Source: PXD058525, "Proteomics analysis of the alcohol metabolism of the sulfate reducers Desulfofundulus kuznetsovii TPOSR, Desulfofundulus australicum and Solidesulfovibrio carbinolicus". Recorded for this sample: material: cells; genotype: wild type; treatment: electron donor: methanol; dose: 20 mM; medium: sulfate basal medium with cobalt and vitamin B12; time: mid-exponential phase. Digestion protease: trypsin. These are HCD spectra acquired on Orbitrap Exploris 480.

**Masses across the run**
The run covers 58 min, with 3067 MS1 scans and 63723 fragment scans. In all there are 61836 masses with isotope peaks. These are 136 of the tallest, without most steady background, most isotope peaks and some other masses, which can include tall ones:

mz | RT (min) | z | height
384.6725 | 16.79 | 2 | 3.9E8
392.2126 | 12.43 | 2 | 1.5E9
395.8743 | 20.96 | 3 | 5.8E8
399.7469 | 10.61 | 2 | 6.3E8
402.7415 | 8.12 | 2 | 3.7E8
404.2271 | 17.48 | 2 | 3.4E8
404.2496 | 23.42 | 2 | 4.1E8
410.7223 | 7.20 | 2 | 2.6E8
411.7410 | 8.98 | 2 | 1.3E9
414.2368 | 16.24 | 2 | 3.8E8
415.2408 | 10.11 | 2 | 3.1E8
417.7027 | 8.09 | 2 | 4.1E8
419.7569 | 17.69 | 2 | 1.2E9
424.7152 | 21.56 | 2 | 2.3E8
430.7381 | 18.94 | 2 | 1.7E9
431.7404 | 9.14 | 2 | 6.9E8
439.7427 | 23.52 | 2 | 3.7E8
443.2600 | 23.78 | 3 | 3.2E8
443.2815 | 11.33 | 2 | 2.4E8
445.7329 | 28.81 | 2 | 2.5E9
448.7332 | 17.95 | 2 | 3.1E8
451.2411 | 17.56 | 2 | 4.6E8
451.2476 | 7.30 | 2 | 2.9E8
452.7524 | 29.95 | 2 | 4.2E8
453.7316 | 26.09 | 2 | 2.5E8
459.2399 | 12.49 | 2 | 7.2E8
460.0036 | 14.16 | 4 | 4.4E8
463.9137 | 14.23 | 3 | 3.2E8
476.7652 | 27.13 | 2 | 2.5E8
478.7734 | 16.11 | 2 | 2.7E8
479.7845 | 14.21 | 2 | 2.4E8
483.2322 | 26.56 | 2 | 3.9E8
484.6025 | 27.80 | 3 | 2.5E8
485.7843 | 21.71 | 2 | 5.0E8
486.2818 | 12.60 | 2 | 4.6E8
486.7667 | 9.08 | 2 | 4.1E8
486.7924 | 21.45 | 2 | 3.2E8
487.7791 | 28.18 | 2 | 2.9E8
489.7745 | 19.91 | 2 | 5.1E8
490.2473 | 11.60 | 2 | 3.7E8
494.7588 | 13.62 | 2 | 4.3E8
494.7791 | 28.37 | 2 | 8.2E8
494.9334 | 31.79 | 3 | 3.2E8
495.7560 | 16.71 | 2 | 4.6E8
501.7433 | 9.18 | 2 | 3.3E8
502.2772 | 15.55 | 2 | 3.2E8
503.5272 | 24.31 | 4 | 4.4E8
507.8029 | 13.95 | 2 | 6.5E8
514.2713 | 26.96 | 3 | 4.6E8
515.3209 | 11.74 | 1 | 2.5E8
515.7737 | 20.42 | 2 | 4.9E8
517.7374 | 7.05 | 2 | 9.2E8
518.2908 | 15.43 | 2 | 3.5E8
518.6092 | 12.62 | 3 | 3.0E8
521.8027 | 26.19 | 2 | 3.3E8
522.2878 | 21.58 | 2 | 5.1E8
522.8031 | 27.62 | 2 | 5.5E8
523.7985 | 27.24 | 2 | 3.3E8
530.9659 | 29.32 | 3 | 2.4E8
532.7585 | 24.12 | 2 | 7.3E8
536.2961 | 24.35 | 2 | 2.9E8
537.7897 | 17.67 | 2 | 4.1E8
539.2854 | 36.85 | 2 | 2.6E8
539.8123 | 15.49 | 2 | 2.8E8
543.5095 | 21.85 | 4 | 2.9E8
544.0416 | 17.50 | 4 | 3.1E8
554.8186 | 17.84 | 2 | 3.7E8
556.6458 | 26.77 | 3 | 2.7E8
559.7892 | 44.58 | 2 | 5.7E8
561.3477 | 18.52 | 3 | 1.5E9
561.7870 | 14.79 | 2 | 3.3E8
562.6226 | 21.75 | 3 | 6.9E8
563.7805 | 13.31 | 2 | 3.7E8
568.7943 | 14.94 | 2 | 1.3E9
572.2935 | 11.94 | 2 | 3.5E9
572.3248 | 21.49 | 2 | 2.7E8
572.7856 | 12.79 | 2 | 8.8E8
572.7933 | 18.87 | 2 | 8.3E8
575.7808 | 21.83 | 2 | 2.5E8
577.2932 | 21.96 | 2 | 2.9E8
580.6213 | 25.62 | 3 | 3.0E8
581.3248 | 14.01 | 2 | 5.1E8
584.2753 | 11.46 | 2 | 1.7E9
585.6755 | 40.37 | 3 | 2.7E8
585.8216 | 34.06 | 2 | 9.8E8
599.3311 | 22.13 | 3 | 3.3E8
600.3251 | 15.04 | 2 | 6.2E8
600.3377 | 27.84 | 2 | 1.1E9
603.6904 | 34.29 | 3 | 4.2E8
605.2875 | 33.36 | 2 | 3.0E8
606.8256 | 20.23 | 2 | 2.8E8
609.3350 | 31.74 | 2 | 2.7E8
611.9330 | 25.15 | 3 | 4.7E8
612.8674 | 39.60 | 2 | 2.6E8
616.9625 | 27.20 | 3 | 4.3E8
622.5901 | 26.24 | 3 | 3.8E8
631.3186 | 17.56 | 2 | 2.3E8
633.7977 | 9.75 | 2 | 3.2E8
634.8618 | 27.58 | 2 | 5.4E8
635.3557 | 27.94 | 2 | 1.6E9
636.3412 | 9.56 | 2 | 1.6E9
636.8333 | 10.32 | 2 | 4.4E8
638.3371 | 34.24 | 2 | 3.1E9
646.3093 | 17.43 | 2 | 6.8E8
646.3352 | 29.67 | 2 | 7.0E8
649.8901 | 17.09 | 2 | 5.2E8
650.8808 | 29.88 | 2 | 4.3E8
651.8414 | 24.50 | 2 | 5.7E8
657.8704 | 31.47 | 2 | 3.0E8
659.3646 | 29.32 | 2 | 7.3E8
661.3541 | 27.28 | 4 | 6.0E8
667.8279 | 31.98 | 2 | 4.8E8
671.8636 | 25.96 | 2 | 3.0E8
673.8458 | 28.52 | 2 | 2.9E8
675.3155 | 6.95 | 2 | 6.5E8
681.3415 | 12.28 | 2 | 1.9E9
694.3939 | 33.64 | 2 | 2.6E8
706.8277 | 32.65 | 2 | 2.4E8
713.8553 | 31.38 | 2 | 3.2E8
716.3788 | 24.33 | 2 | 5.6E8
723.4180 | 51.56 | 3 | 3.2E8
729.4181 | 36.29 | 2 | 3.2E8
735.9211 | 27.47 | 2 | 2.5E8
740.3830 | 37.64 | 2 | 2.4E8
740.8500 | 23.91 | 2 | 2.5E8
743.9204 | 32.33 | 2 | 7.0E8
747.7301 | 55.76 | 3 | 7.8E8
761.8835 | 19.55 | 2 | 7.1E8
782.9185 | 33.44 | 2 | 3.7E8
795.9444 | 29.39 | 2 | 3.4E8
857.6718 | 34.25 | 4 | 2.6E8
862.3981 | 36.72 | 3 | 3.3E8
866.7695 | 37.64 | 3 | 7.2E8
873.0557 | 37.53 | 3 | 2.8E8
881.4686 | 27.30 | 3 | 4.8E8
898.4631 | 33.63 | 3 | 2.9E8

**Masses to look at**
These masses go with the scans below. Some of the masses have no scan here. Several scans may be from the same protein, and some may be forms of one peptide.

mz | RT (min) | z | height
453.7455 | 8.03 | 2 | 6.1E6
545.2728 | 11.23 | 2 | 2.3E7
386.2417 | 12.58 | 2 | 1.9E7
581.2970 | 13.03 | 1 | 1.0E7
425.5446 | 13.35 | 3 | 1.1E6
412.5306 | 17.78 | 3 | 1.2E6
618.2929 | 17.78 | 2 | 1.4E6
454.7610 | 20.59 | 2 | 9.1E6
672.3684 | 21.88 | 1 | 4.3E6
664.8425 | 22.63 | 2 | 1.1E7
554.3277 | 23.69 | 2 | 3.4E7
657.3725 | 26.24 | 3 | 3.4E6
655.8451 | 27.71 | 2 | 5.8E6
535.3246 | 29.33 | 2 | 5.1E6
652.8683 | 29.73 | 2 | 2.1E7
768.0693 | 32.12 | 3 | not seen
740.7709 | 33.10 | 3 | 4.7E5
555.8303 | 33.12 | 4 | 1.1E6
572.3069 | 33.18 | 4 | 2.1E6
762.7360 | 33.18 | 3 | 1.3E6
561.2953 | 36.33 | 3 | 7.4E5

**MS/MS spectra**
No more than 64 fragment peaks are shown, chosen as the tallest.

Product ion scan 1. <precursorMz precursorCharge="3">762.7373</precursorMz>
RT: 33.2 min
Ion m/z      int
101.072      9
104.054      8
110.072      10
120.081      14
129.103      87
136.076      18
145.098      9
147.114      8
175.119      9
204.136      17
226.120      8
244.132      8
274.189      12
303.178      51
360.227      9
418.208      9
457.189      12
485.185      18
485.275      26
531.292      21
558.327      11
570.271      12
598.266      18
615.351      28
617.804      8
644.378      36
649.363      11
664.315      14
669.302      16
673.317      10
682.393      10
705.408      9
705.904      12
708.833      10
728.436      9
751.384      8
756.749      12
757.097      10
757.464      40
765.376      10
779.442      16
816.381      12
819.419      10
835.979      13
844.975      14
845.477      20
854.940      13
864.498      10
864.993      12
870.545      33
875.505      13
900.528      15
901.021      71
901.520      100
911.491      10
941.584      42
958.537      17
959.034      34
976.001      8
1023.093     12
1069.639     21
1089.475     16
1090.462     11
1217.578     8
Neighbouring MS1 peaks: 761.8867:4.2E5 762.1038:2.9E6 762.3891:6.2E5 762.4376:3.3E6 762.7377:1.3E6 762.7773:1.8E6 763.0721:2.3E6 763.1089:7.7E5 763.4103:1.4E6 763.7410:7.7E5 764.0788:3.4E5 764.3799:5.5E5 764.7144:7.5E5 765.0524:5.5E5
Likeliest peptide: MTDHIAFSADKQALLLLDQR [near certain]
Protein: Methylthioribose-1-phosphate isomerase (mtnA, A0A4P6HIL0, Solidesulfovibrio carbinolicus)
Explained peaks:
101.072: imm Q
104.054: imm M
110.072: imm H
120.081: imm F
175.119: y1
244.132: internal DK
303.178: y2
418.208: y3
457.189: a4
485.185: b4
531.292: y4
570.271: a5
598.266: b5
644.378: y5
664.315: b12-H2O++
669.302: b6
673.317: b12++
708.833: b13++
756.749: precursor-H2O+++
757.464: y6
765.376: b14++
816.381: b7
835.979: y15-H2O++
844.975: y15++
845.477: y15++ isotope
870.545: y7
901.520: y16++
941.584: y8
1069.639: y9
1089.475: b10
1217.578: b11
Likely co-fragmented peptide: AGLKDPGRPIGSFIFLGPTGVGK [z=3] - y1 147.114, y2 204.136, y4 360.227, b5 485.275, y6 558.327, y7 615.351, y8 728.436, y9 875.505

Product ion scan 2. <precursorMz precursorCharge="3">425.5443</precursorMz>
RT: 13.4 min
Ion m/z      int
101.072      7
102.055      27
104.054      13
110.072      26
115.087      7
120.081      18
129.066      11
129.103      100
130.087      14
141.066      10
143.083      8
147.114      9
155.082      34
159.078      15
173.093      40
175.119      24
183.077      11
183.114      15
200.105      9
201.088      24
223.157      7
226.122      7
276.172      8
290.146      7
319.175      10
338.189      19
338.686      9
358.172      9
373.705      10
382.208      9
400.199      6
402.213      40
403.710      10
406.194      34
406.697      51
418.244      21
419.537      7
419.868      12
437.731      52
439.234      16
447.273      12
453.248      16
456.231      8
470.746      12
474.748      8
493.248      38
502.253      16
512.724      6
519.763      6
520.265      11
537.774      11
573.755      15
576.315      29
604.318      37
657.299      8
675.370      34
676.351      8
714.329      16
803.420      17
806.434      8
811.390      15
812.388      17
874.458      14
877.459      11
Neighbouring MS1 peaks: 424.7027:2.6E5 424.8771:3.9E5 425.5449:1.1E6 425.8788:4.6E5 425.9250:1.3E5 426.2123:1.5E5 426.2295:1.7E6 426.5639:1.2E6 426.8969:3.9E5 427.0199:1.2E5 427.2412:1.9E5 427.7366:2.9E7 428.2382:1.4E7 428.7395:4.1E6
Likeliest peptide: EAAEAGAAWKDR [near certain]
Protein: Methylthioribose-1-phosphate isomerase (mtnA, A0A4P6HIL0, Solidesulfovibrio carbinolicus)
Explained peaks:
101.072: internal AG-CO
102.055: a1
115.087: internal AA-CO
129.066: internal AG
143.083: internal AA
173.093: a2
175.119: y1
183.077: b2-H2O
200.105: internal AGA
201.088: b2
290.146: y2
338.189: y5++
373.705: y6++
402.213: y7++
418.244: y3
419.537: precursor-H2O+++
419.868: precursor-NH3+++
437.731: y8++
493.248: b10++
502.253: y9++
537.774: y10++
604.318: y4
675.370: y5
803.420: y7
874.458: y8

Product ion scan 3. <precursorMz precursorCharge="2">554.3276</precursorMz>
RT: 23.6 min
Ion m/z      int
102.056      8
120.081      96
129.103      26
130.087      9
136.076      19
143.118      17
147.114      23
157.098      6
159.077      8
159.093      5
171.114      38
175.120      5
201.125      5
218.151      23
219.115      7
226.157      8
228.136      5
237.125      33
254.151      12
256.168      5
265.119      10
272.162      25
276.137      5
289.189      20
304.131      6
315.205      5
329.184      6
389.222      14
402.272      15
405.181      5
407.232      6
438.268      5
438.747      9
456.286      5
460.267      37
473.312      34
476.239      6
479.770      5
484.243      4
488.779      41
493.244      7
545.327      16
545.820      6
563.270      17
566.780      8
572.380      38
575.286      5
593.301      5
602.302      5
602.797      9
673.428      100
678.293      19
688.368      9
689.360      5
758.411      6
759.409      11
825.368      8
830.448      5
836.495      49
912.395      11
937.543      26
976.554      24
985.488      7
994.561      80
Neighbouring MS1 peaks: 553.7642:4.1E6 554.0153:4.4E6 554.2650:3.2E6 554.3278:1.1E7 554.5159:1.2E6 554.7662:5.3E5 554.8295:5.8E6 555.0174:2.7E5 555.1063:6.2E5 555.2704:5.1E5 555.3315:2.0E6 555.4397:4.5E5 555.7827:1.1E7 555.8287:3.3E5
Likeliest peptide: IGTYTVALAAK [near certain]
Protein: Methylthioribose-1-phosphate isomerase (mtnA, A0A4P6HIL0, Solidesulfovibrio carbinolicus)
Explained peaks:
129.103: y1-H2O
130.087: y1-NH3
136.076: imm Y
143.118: a2
147.114: y1
159.077: internal GT
171.114: b2
201.125: y2-NH3
218.151: y2
237.125: internal TY-CO
254.151: b3-H2O
256.168: internal ALA
265.119: internal TY
272.162: b3
289.189: y3
402.272: y4
456.286: y5-NH3
460.267: y9-H2O++
473.312: y5
488.779: y10-H2O++
545.327: precursor-H2O++
572.380: y6
673.428: y7
688.368: b7-H2O
836.495: y8
937.543: y9
976.554: y10-H2O
994.561: y10
Likely co-fragmented peptide: LKHFENSEFAPSFDSEEAK [z=4] - y4 476.239, y5 563.270, y7 825.368, y8 912.395

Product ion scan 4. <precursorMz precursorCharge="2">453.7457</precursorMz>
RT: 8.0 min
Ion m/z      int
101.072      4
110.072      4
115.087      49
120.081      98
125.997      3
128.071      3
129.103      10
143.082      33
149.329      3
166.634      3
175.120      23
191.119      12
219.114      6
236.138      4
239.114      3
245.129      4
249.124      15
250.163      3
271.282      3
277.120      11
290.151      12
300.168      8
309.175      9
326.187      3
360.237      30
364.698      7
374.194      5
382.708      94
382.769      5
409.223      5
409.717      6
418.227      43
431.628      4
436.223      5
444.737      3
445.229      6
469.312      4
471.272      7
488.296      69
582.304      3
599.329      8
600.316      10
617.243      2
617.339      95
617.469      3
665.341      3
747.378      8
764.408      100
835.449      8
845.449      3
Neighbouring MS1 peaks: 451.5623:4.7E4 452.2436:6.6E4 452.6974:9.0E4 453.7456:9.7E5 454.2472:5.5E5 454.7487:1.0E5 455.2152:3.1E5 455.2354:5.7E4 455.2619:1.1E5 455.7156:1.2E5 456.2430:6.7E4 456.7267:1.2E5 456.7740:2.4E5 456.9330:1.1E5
Likeliest peptide: AAFEQGKR [near certain]
Protein: Methylthioribose-1-phosphate isomerase (mtnA, A0A4P6HIL0, Solidesulfovibrio carbinolicus)
Explained peaks:
101.072: imm Q
115.087: a2
120.081: imm F
143.082: b2
175.120: y1
191.119: internal AF-CO
219.114: internal AF
236.138: y4-NH3++
249.124: internal FE-CO
277.120: internal FE
290.151: b3
300.168: y5-H2O++
309.175: y5++
360.237: y3
374.194: y6-NH3++
382.708: y6++
409.223: y7-H2O++
409.717: y7-NH3++
418.227: y7++
444.737: precursor-H2O++
445.229: precursor-NH3++
471.272: y4-NH3
488.296: y4
599.329: y5-H2O
600.316: y5-NH3
617.339: y5
747.378: y6-NH3
764.408: y6
835.449: y7

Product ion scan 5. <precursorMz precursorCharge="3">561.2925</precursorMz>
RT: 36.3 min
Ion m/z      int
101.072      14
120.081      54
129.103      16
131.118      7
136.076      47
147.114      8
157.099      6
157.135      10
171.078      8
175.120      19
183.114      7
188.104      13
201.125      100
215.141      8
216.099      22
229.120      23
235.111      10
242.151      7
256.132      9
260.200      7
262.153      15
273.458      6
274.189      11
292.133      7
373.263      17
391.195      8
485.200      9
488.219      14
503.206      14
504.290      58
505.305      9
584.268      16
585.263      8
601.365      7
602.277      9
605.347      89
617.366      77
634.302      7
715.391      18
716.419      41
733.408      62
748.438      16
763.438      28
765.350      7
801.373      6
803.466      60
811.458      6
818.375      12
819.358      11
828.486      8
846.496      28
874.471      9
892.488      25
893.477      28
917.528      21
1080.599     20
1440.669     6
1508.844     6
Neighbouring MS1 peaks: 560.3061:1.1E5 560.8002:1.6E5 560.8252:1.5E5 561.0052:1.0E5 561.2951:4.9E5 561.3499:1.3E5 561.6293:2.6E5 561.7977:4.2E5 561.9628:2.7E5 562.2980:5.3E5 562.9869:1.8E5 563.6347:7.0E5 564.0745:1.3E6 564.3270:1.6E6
Likeliest peptide: NTADTVYALQTMVVR [near certain]
Protein: Methylthioribose-1-phosphate isomerase (mtnA, A0A4P6HIL0, Solidesulfovibrio carbinolicus)
Explained peaks:
101.072: imm Q
136.076: imm Y
175.120: y1
183.114: internal TV-H2O
188.104: a2
201.125: internal TV
216.099: b2
235.111: internal YA
242.151: internal LQ
274.189: y2
373.263: y3
485.200: b5-H2O
503.206: b5
504.290: y4
584.268: b6-H2O
585.263: b6-NH3
602.277: b6
605.347: y5
715.391: y6-H2O
733.408: y6
765.350: b7
818.375: b8-H2O
819.358: b8-NH3
828.486: y7-H2O
846.496: y7
917.528: y8
1080.599: y9

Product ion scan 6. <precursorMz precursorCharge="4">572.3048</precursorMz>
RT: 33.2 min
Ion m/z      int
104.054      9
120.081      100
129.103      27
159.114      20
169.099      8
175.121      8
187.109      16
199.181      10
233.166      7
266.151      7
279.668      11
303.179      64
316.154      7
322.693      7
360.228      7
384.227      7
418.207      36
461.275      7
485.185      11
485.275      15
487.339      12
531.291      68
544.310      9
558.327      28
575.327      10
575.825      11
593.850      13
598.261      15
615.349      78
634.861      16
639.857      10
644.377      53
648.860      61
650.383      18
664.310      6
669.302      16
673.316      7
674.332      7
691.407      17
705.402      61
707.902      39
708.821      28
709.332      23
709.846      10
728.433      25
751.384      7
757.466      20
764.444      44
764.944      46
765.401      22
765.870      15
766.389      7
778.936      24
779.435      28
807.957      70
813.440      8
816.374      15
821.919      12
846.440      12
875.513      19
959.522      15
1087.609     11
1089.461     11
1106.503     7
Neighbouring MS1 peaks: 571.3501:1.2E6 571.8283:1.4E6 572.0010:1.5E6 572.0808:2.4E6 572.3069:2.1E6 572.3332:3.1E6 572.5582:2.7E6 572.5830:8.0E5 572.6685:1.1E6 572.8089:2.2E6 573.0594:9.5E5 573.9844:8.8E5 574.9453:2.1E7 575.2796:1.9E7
The same neutral mass as scan 1, at another charge and at about the same time. Shared peaks include that scan's b12++, b13++, y1, y2, y3, y4, y5 and y6.
Likeliest peptide: MTDHIAFSADKQALLLLDQR [near certain]
Protein: Methylthioribose-1-phosphate isomerase (mtnA, A0A4P6HIL0, Solidesulfovibrio carbinolicus)
Explained peaks:
104.054: imm M
120.081: imm F
175.121: y1
266.151: y4++
303.179: y2
322.693: y5++
418.207: y3
485.185: b4
531.291: y4
598.261: b5
644.377: y5
664.310: b12-H2O++
669.302: b6
673.316: b12++
708.821: b13++
757.466: y6
816.374: b7
821.919: b15++
1089.461: b10
Likely co-fragmented peptide: AGLKDPGRPIGSFIFLGPTGVGK [z=4] - y4 360.228, y5 461.275, b5 485.275, y6 558.327, y7 615.349, y8 728.433

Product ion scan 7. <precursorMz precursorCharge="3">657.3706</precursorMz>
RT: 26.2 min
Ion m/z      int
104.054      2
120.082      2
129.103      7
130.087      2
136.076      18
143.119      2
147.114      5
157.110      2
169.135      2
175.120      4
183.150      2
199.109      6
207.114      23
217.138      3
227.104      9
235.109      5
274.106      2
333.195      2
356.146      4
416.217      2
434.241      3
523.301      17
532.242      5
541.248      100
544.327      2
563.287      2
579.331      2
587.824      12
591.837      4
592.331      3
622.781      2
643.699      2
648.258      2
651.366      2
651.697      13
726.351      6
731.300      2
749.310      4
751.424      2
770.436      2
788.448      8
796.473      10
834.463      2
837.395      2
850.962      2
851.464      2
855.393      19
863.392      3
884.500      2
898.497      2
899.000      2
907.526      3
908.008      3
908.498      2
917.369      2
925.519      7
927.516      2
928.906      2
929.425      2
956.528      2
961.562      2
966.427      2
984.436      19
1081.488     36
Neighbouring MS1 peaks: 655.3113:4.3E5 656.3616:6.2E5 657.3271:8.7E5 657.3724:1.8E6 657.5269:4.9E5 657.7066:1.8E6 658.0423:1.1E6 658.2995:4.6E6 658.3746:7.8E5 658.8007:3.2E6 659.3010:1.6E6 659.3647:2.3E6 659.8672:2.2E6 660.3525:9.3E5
Likeliest peptide: RIQVIADETRPFLQGAR [near certain]
Protein: Methylthioribose-1-phosphate isomerase (mtnA, A0A4P6HIL0, Solidesulfovibrio carbinolicus)
Explained peaks:
120.082: imm F
157.110: y1-H2O
175.120: y1
523.301: y9++
544.327: y5
587.824: y10++
591.837: b10++
651.366: precursor-H2O+++
651.697: precursor-NH3+++
770.436: b13++
788.448: y7
796.473: b7
834.463: b14++
850.962: y15++
851.464: y15++ isotope
898.497: b16++
899.000: y16-NH3++
908.498: b8-NH3
925.519: b8
927.516: y8-NH3
Likely co-fragmented peptide: AYPEEYETWK [z=2] - y1 147.114, b2 235.109, y2 333.195, y3 434.241, y4 563.287, y5 726.351, y6 855.393, y7 984.436, y8 1081.488

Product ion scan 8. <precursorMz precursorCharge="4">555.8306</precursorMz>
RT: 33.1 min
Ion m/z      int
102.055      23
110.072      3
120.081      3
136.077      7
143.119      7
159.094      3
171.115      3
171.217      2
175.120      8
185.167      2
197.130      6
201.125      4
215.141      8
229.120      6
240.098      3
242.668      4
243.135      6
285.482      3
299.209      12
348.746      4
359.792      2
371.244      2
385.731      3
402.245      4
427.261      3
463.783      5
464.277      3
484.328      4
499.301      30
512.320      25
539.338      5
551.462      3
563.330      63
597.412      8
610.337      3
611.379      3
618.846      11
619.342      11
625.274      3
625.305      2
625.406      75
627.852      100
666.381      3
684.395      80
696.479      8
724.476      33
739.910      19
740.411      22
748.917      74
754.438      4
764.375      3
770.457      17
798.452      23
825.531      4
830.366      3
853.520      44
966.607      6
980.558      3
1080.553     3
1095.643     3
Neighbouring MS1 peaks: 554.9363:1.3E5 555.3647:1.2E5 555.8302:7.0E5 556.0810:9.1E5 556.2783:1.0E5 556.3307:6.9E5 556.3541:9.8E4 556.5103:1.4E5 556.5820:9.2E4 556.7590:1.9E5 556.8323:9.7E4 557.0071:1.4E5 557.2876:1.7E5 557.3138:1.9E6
Likeliest peptide: LRELLVELEQARPTAVNLR [near certain]
Protein: Methylthioribose-1-phosphate isomerase (mtnA, A0A4P6HIL0, Solidesulfovibrio carbinolicus)
Explained peaks:
102.055: imm E
143.119: internal AV-CO
171.115: internal AV
175.120: y1
201.125: internal VE-CO
215.141: internal EL-CO
229.120: internal VE
243.135: internal EL
371.244: a3
385.731: y7++
402.245: y3
427.261: b7++
463.783: y8++
484.328: a4
499.301: y9++
512.320: b4
563.330: y10++
597.412: a5
618.846: y11-H2O++
619.342: y11-NH3++
625.406: b5
627.852: y11++
684.395: y12++
696.479: a6
724.476: b6
739.910: y13-H2O++
740.411: y13-H2O++ isotope
748.917: y13++
770.457: y7
798.452: y14++
853.520: b7
966.607: b8
1095.643: b9

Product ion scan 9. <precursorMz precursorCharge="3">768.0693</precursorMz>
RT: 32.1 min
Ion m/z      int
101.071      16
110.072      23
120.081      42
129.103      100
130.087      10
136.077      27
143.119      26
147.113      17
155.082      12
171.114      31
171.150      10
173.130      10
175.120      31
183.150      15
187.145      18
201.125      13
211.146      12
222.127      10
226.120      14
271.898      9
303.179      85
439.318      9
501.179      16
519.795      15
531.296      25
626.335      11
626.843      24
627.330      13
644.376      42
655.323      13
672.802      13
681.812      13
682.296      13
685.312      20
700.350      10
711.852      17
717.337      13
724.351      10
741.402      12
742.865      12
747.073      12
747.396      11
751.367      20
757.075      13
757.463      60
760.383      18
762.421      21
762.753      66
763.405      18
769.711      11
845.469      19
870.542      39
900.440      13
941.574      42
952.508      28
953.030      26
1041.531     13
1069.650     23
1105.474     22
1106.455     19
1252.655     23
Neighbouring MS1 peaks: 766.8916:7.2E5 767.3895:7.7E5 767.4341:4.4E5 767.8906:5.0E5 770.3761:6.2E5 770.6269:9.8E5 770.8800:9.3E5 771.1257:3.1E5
Relative to scan 6, the neutral mass is about 16.00 Da heavier. The peaks in common include that scan's y1, y2, y4, y5 and y6. Shifted by that mass: scan 6's b4 to 501.179, b6 to 685.312, b10 to 1105.474.
Likeliest peptide: M[+15.9949]TDHIAFSADKQALLLLDQR [near certain]
Protein: Methylthioribose-1-phosphate isomerase (mtnA, A0A4P6HIL0, Solidesulfovibrio carbinolicus)
Explained peaks:
101.071: imm Q
110.072: imm H
120.081: imm F
175.120: y1
303.179: y2
501.179: b4
531.296: y4
644.376: y5
672.802: b12-NH3++
685.312: b6
757.463: y6
870.542: y7
941.574: y8
1069.650: y9
1105.474: b10

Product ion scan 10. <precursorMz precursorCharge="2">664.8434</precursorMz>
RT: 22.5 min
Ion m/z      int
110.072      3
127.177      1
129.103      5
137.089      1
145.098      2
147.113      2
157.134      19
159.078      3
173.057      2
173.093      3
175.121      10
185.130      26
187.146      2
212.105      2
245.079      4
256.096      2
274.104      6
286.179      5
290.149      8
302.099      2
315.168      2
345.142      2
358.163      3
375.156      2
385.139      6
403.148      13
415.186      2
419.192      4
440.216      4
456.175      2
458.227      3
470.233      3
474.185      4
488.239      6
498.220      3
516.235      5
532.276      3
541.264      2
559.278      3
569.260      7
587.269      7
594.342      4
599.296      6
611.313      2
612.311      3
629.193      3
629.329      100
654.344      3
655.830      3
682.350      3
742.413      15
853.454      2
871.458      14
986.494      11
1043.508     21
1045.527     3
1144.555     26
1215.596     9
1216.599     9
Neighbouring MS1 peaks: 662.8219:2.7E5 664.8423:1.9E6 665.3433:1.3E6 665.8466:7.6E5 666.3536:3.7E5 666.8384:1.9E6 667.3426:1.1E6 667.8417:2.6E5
Likeliest peptide: IATGDEIPIEDR [near certain]
Protein: Methylthioribose-1-phosphate isomerase (mtnA, A0A4P6HIL0, Solidesulfovibrio carbinolicus)
Explained peaks:
145.098: internal AT-CO
157.134: a2
159.078: internal TG
173.057: internal GD
173.093: internal AT
175.121: y1
185.130: b2
245.079: internal DE
256.096: internal TGD-H2O
274.104: internal TGD
286.179: b3
290.149: y2
302.099: internal GDE
345.142: internal ATGD
358.163: internal DEI
403.148: internal TGDE
415.186: internal GDEI
419.192: y3
440.216: b5-H2O
458.227: b5
532.276: y4
559.278: a6
569.260: b6-H2O
587.269: b6
599.296: y11-H2O++
611.313: y5-H2O
612.311: y5-NH3
629.329: y5
655.830: precursor-H2O++
682.350: b7-H2O
742.413: y6
853.454: y7-H2O
871.458: y7
986.494: y8
1043.508: y9
1144.555: y10
1215.596: y11
1216.599: y11 isotope

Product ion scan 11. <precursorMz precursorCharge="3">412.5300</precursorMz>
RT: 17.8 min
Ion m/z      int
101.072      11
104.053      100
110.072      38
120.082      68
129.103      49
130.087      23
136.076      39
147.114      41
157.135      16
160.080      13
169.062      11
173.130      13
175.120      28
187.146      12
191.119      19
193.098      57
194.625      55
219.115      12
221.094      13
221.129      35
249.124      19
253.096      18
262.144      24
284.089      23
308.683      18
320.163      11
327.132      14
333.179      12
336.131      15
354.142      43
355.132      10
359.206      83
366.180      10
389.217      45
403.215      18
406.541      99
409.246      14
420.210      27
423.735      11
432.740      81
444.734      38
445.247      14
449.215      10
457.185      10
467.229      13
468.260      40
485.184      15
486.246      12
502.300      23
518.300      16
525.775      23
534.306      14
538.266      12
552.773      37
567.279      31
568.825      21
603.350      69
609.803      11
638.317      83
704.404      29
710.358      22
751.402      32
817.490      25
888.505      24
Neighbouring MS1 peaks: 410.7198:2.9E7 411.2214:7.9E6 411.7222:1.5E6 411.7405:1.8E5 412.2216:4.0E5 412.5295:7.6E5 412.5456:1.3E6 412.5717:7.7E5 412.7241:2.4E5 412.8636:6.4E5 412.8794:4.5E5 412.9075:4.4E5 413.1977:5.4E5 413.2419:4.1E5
Likeliest peptide: MTDHIAFSADK [near certain]
Protein: Methylthioribose-1-phosphate isomerase (mtnA, A0A4P6HIL0, Solidesulfovibrio carbinolicus)
Explained peaks:
104.053: imm M
110.072: imm H
120.082: imm F
129.103: y1-H2O
130.087: y1-NH3
147.114: y1
262.144: y2
333.179: y3
336.131: internal TDH-H2O
354.142: internal TDH
366.180: internal DHI
420.210: y4
444.734: y8++
457.185: a4
467.229: internal TDHI
485.184: b4
552.773: y10++
567.279: y5
638.317: y6
751.402: y7

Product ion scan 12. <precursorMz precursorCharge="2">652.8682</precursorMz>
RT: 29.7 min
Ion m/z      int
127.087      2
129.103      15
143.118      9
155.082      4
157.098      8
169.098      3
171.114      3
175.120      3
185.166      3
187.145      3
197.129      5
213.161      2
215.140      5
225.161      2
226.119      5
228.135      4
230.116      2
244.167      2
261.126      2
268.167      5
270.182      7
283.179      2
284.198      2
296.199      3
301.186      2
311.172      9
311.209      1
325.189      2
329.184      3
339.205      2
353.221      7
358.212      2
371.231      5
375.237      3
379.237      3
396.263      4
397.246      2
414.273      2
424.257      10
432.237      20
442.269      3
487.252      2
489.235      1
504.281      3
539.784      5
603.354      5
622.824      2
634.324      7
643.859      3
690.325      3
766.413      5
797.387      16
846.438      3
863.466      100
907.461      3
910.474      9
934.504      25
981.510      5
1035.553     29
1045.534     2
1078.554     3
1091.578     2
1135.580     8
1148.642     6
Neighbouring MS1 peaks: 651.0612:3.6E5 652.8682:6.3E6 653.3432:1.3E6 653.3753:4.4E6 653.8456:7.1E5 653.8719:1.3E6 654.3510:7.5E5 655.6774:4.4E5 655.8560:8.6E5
Likeliest peptide: GVLTAPYVESIR [near certain]
Protein: Methylthioribose-1-phosphate isomerase (mtnA, A0A4P6HIL0, Solidesulfovibrio carbinolicus)
Explained peaks:
129.103: a2
157.098: b2
169.098: internal AP
175.120: y1
185.166: internal VL-CO
187.145: internal LT-CO
197.129: internal LT-H2O
213.161: internal VL
215.140: internal LT
261.126: internal PY
270.182: b3
353.221: b4-H2O
358.212: y3-NH3
371.231: b4
375.237: y3
414.273: a5
424.257: b5-H2O
432.237: y7++
442.269: b5
487.252: y4-NH3
489.235: internal PYVE
504.281: y4
603.354: y5
643.859: precursor-H2O++
766.413: y6
846.438: y7-NH3
863.466: y7
934.504: y8
1035.553: y9
1148.642: y10
Likely co-fragmented peptide: AVGPALYFENPK [z=2] - b2 171.114, b3 228.135, y2 244.167, b4 325.189, y5 634.324, y6 797.387, y7 910.474, y8 981.510, y10 1135.580

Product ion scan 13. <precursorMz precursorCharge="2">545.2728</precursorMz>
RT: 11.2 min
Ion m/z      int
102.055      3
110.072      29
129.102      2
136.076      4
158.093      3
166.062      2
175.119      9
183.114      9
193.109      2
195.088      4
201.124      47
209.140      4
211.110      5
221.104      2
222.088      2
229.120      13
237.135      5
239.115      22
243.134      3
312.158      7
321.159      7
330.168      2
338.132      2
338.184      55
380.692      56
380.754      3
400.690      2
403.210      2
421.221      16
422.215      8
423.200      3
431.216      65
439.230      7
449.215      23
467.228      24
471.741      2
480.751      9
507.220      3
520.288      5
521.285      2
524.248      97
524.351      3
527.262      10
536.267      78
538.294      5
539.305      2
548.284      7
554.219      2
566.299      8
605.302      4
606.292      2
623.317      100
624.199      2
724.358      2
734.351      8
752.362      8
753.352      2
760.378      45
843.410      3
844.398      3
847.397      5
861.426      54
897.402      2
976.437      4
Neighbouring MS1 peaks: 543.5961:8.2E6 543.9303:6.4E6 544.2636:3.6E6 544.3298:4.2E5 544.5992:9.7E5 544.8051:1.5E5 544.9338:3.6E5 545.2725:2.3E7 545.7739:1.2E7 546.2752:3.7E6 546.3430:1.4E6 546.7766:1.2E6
Likeliest peptide: EVTHVGEYR [near certain]
Protein: Methylthioribose-1-phosphate isomerase (mtnA, A0A4P6HIL0, Solidesulfovibrio carbinolicus)
Explained peaks:
102.055: a1
110.072: imm H
136.076: imm Y
158.093: y1-NH3
175.119: y1
201.124: a2
209.140: internal HV-CO
211.110: b2-H2O
221.104: internal TH-H2O
229.120: b2
237.135: internal HV
239.115: internal TH
321.159: y2-NH3
330.168: b3
338.184: y2
380.692: y6++
422.215: y7-H2O++
423.200: internal HVGE
431.216: y7++
439.230: a4
449.215: b4-H2O
467.228: b4
471.741: y8-H2O++
480.751: y8++
507.220: y4-NH3
524.248: y4
536.267: precursor-H2O++
548.284: b5-H2O
566.299: b5
605.302: b6-H2O
606.292: y5-NH3
623.317: b6
734.351: b7-H2O
752.362: b7
760.378: y6
843.410: y7-H2O
844.398: y7-NH3
861.426: y7

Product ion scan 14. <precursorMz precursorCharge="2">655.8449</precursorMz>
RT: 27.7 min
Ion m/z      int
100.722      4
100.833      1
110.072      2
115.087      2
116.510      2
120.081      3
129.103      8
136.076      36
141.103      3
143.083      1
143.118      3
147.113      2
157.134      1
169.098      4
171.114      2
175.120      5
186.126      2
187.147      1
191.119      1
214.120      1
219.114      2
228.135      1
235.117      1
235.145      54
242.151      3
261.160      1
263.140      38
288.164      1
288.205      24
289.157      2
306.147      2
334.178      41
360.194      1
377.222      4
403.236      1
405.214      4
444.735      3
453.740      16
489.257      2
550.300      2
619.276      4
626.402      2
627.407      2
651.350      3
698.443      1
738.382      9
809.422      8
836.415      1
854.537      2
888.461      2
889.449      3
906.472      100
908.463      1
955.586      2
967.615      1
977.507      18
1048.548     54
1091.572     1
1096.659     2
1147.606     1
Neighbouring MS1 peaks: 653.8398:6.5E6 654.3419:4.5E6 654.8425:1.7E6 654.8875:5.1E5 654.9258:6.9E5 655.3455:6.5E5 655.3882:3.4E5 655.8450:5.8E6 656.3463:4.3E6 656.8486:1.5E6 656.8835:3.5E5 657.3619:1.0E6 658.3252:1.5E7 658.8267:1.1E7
Likeliest peptide: YVAAPASTFDLR [near certain]
Protein: Methylthioribose-1-phosphate isomerase (mtnA, A0A4P6HIL0, Solidesulfovibrio carbinolicus)
Explained peaks:
115.087: internal AA-CO
120.081: imm F
136.076: imm Y
141.103: internal AP-CO
143.083: internal AA
143.118: internal VA-CO
169.098: internal AP
171.114: internal VA
175.120: y1
235.145: a2
242.151: internal VAA
263.140: b2
288.205: y2
334.178: b3
377.222: a4
403.236: y3
405.214: b4
444.735: y8-H2O++
453.740: y8++
489.257: y9++
550.300: y4
619.276: internal PASTFD
651.350: y5
738.382: y6
809.422: y7
888.461: y8-H2O
889.449: y8-NH3
906.472: y8
908.463: b9
977.507: y9
1048.548: y10
1147.606: y11

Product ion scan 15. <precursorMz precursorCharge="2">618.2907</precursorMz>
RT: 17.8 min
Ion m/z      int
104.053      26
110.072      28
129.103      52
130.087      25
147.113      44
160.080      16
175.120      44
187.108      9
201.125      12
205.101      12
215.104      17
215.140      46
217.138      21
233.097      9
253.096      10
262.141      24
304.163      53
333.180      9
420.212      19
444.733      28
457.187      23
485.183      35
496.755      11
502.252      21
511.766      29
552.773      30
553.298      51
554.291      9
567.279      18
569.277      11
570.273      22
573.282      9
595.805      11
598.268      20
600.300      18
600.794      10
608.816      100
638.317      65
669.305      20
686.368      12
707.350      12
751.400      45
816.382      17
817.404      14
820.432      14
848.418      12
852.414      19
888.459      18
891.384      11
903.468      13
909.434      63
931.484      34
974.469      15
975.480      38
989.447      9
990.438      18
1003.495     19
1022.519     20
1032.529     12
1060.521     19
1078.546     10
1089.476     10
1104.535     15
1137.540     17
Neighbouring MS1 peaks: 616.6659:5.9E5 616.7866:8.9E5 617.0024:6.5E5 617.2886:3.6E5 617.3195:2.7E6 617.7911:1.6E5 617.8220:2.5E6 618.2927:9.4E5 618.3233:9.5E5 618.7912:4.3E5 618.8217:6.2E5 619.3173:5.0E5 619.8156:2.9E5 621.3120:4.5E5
The same neutral mass as scan 11, at another charge and at about the same time. Recurring here: scan 11's y2, y3, y4, y5, y6, y7, y8++ and y10++.
Likeliest peptide: MTDHIAFSADK [near certain]
Protein: Methylthioribose-1-phosphate isomerase (mtnA, A0A4P6HIL0, Solidesulfovibrio carbinolicus)
Explained peaks:
104.053: imm M
110.072: imm H
129.103: y1-H2O
130.087: y1-NH3
147.113: y1
205.101: a2
233.097: b2
262.141: y2
333.180: y3
420.212: y4
444.733: y8++
457.187: a4
485.183: b4
502.252: y9++
552.773: y10++
567.279: y5
570.273: a5
598.268: b5
638.317: y6
669.305: b6
751.400: y7
816.382: b7
888.459: y8
1003.495: y9
1089.476: b10
1104.535: y10

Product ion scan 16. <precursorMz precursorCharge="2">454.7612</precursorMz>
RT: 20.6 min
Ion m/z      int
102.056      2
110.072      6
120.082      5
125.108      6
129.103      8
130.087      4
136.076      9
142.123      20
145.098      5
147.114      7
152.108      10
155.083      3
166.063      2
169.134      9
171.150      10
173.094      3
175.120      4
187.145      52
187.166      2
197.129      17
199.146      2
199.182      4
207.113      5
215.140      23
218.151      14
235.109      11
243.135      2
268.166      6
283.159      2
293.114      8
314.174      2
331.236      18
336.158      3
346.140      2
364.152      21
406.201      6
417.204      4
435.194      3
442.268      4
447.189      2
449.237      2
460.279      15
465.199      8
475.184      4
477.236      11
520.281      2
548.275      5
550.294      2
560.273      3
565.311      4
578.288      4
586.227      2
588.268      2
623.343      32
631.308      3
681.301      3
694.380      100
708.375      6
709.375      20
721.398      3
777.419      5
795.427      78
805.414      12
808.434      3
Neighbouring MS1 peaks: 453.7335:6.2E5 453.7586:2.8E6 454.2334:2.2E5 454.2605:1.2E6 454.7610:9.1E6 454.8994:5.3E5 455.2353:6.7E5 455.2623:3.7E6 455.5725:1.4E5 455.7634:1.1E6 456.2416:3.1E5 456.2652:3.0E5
Likeliest peptide: LTAYELAK [near certain]
Protein: Methylthioribose-1-phosphate isomerase (mtnA, A0A4P6HIL0, Solidesulfovibrio carbinolicus)
Explained peaks:
102.056: imm E
129.103: y1-H2O
130.087: y1-NH3
136.076: imm Y
145.098: internal TA-CO
147.114: y1
155.083: internal TA-H2O
173.094: internal TA
187.145: a2
197.129: b2-H2O
207.113: internal AY-CO
215.140: b2
218.151: y2
235.109: internal AY
243.135: internal EL
268.166: b3-H2O
293.114: internal YE
314.174: internal ELA
331.236: y3
336.158: internal TAY
346.140: internal AYE-H2O
364.152: internal AYE
406.201: internal YEL
442.268: y4-H2O
449.237: b4
460.279: y4
465.199: internal TAYE
477.236: internal AYEL
560.273: b5-H2O
578.288: b5
623.343: y5
694.380: y6
777.419: y7-H2O
795.427: y7

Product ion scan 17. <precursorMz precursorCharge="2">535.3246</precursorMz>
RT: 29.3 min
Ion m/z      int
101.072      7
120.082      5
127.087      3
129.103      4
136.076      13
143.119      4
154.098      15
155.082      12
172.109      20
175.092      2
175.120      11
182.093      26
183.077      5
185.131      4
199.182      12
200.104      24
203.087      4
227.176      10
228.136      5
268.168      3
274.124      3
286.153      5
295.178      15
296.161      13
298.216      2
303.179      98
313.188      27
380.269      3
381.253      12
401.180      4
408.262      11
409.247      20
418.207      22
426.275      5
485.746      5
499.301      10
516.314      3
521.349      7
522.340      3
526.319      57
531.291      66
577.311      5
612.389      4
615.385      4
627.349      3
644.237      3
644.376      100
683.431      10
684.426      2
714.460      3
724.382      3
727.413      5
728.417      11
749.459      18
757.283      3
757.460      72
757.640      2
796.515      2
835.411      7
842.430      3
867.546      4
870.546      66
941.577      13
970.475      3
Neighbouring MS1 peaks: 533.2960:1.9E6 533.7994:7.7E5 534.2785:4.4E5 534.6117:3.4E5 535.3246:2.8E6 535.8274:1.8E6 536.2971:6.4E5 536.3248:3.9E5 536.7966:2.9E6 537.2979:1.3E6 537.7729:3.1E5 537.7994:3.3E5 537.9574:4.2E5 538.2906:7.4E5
Against scan 1, this peptide measures about 1216.56 Da lighter. Recurring here: scan 1's y1, y2, y3, y4, y5, y6, y7 and y8.
Likeliest peptide: QALLLLDQR [near certain]
Protein: Methylthioribose-1-phosphate isomerase (mtnA, A0A4P6HIL0, Solidesulfovibrio carbinolicus)
Explained peaks:
101.072: a1
172.109: a2
175.120: y1
182.093: b2-H2O
183.077: b2-NH3
185.131: internal AL
199.182: internal LL-CO
200.104: b2
227.176: internal LL
286.153: y2-NH3
295.178: b3-H2O
296.161: b3-NH3
298.216: internal ALL
303.179: y2
313.188: b3
401.180: y3-NH3
408.262: b4-H2O
409.247: b4-NH3
418.207: y3
426.275: b4
521.349: b5-H2O
526.319: precursor-H2O++
531.291: y4
627.349: y5-NH3
644.376: y5
749.459: b7-H2O
757.460: y6
870.546: y7
941.577: y8

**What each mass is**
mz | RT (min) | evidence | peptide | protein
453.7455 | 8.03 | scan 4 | AAFEQGKR | mtnA
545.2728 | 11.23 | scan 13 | EVTHVGEYR | mtnA
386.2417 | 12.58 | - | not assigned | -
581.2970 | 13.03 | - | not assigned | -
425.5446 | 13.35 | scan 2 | EAAEAGAAWKDR | mtnA
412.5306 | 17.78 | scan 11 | MTDHIAFSADK | mtnA
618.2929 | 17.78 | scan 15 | MTDHIAFSADK | mtnA
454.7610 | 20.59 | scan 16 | LTAYELAK | mtnA
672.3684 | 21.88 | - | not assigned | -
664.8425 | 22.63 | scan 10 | IATGDEIPIEDR | mtnA
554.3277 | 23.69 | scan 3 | IGTYTVALAAK | mtnA
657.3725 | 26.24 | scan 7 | RIQVIADETRPFLQGAR | mtnA
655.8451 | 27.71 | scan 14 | YVAAPASTFDLR | mtnA
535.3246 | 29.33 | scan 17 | QALLLLDQR | mtnA
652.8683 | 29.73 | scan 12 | GVLTAPYVESIR | mtnA
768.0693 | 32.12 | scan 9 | M[+15.9949]TDHIAFSADKQALLLLDQR | mtnA
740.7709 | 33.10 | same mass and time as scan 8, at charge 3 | LRELLVELEQARPTAVNLR | mtnA
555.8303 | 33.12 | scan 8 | LRELLVELEQARPTAVNLR | mtnA
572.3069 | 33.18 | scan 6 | MTDHIAFSADKQALLLLDQR | mtnA
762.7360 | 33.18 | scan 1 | MTDHIAFSADKQALLLLDQR | mtnA
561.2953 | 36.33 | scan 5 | NTADTVYALQTMVVR | mtnA

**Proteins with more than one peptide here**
- Scans 1, 2, 3, 4, 5, 6, 7, 8, 9, 10, 11, 12, 13, 14, 15, 16 and 17: 14 peptides of Methylthioribose-1-phosphate isomerase (mtnA, A0A4P6HIL0, Solidesulfovibrio carbinolicus). These scans cover residues 1-20, 33-47, 66-96, 176-207, 249-259, 266-289, 293-301 and 330-341 of its 347 residues.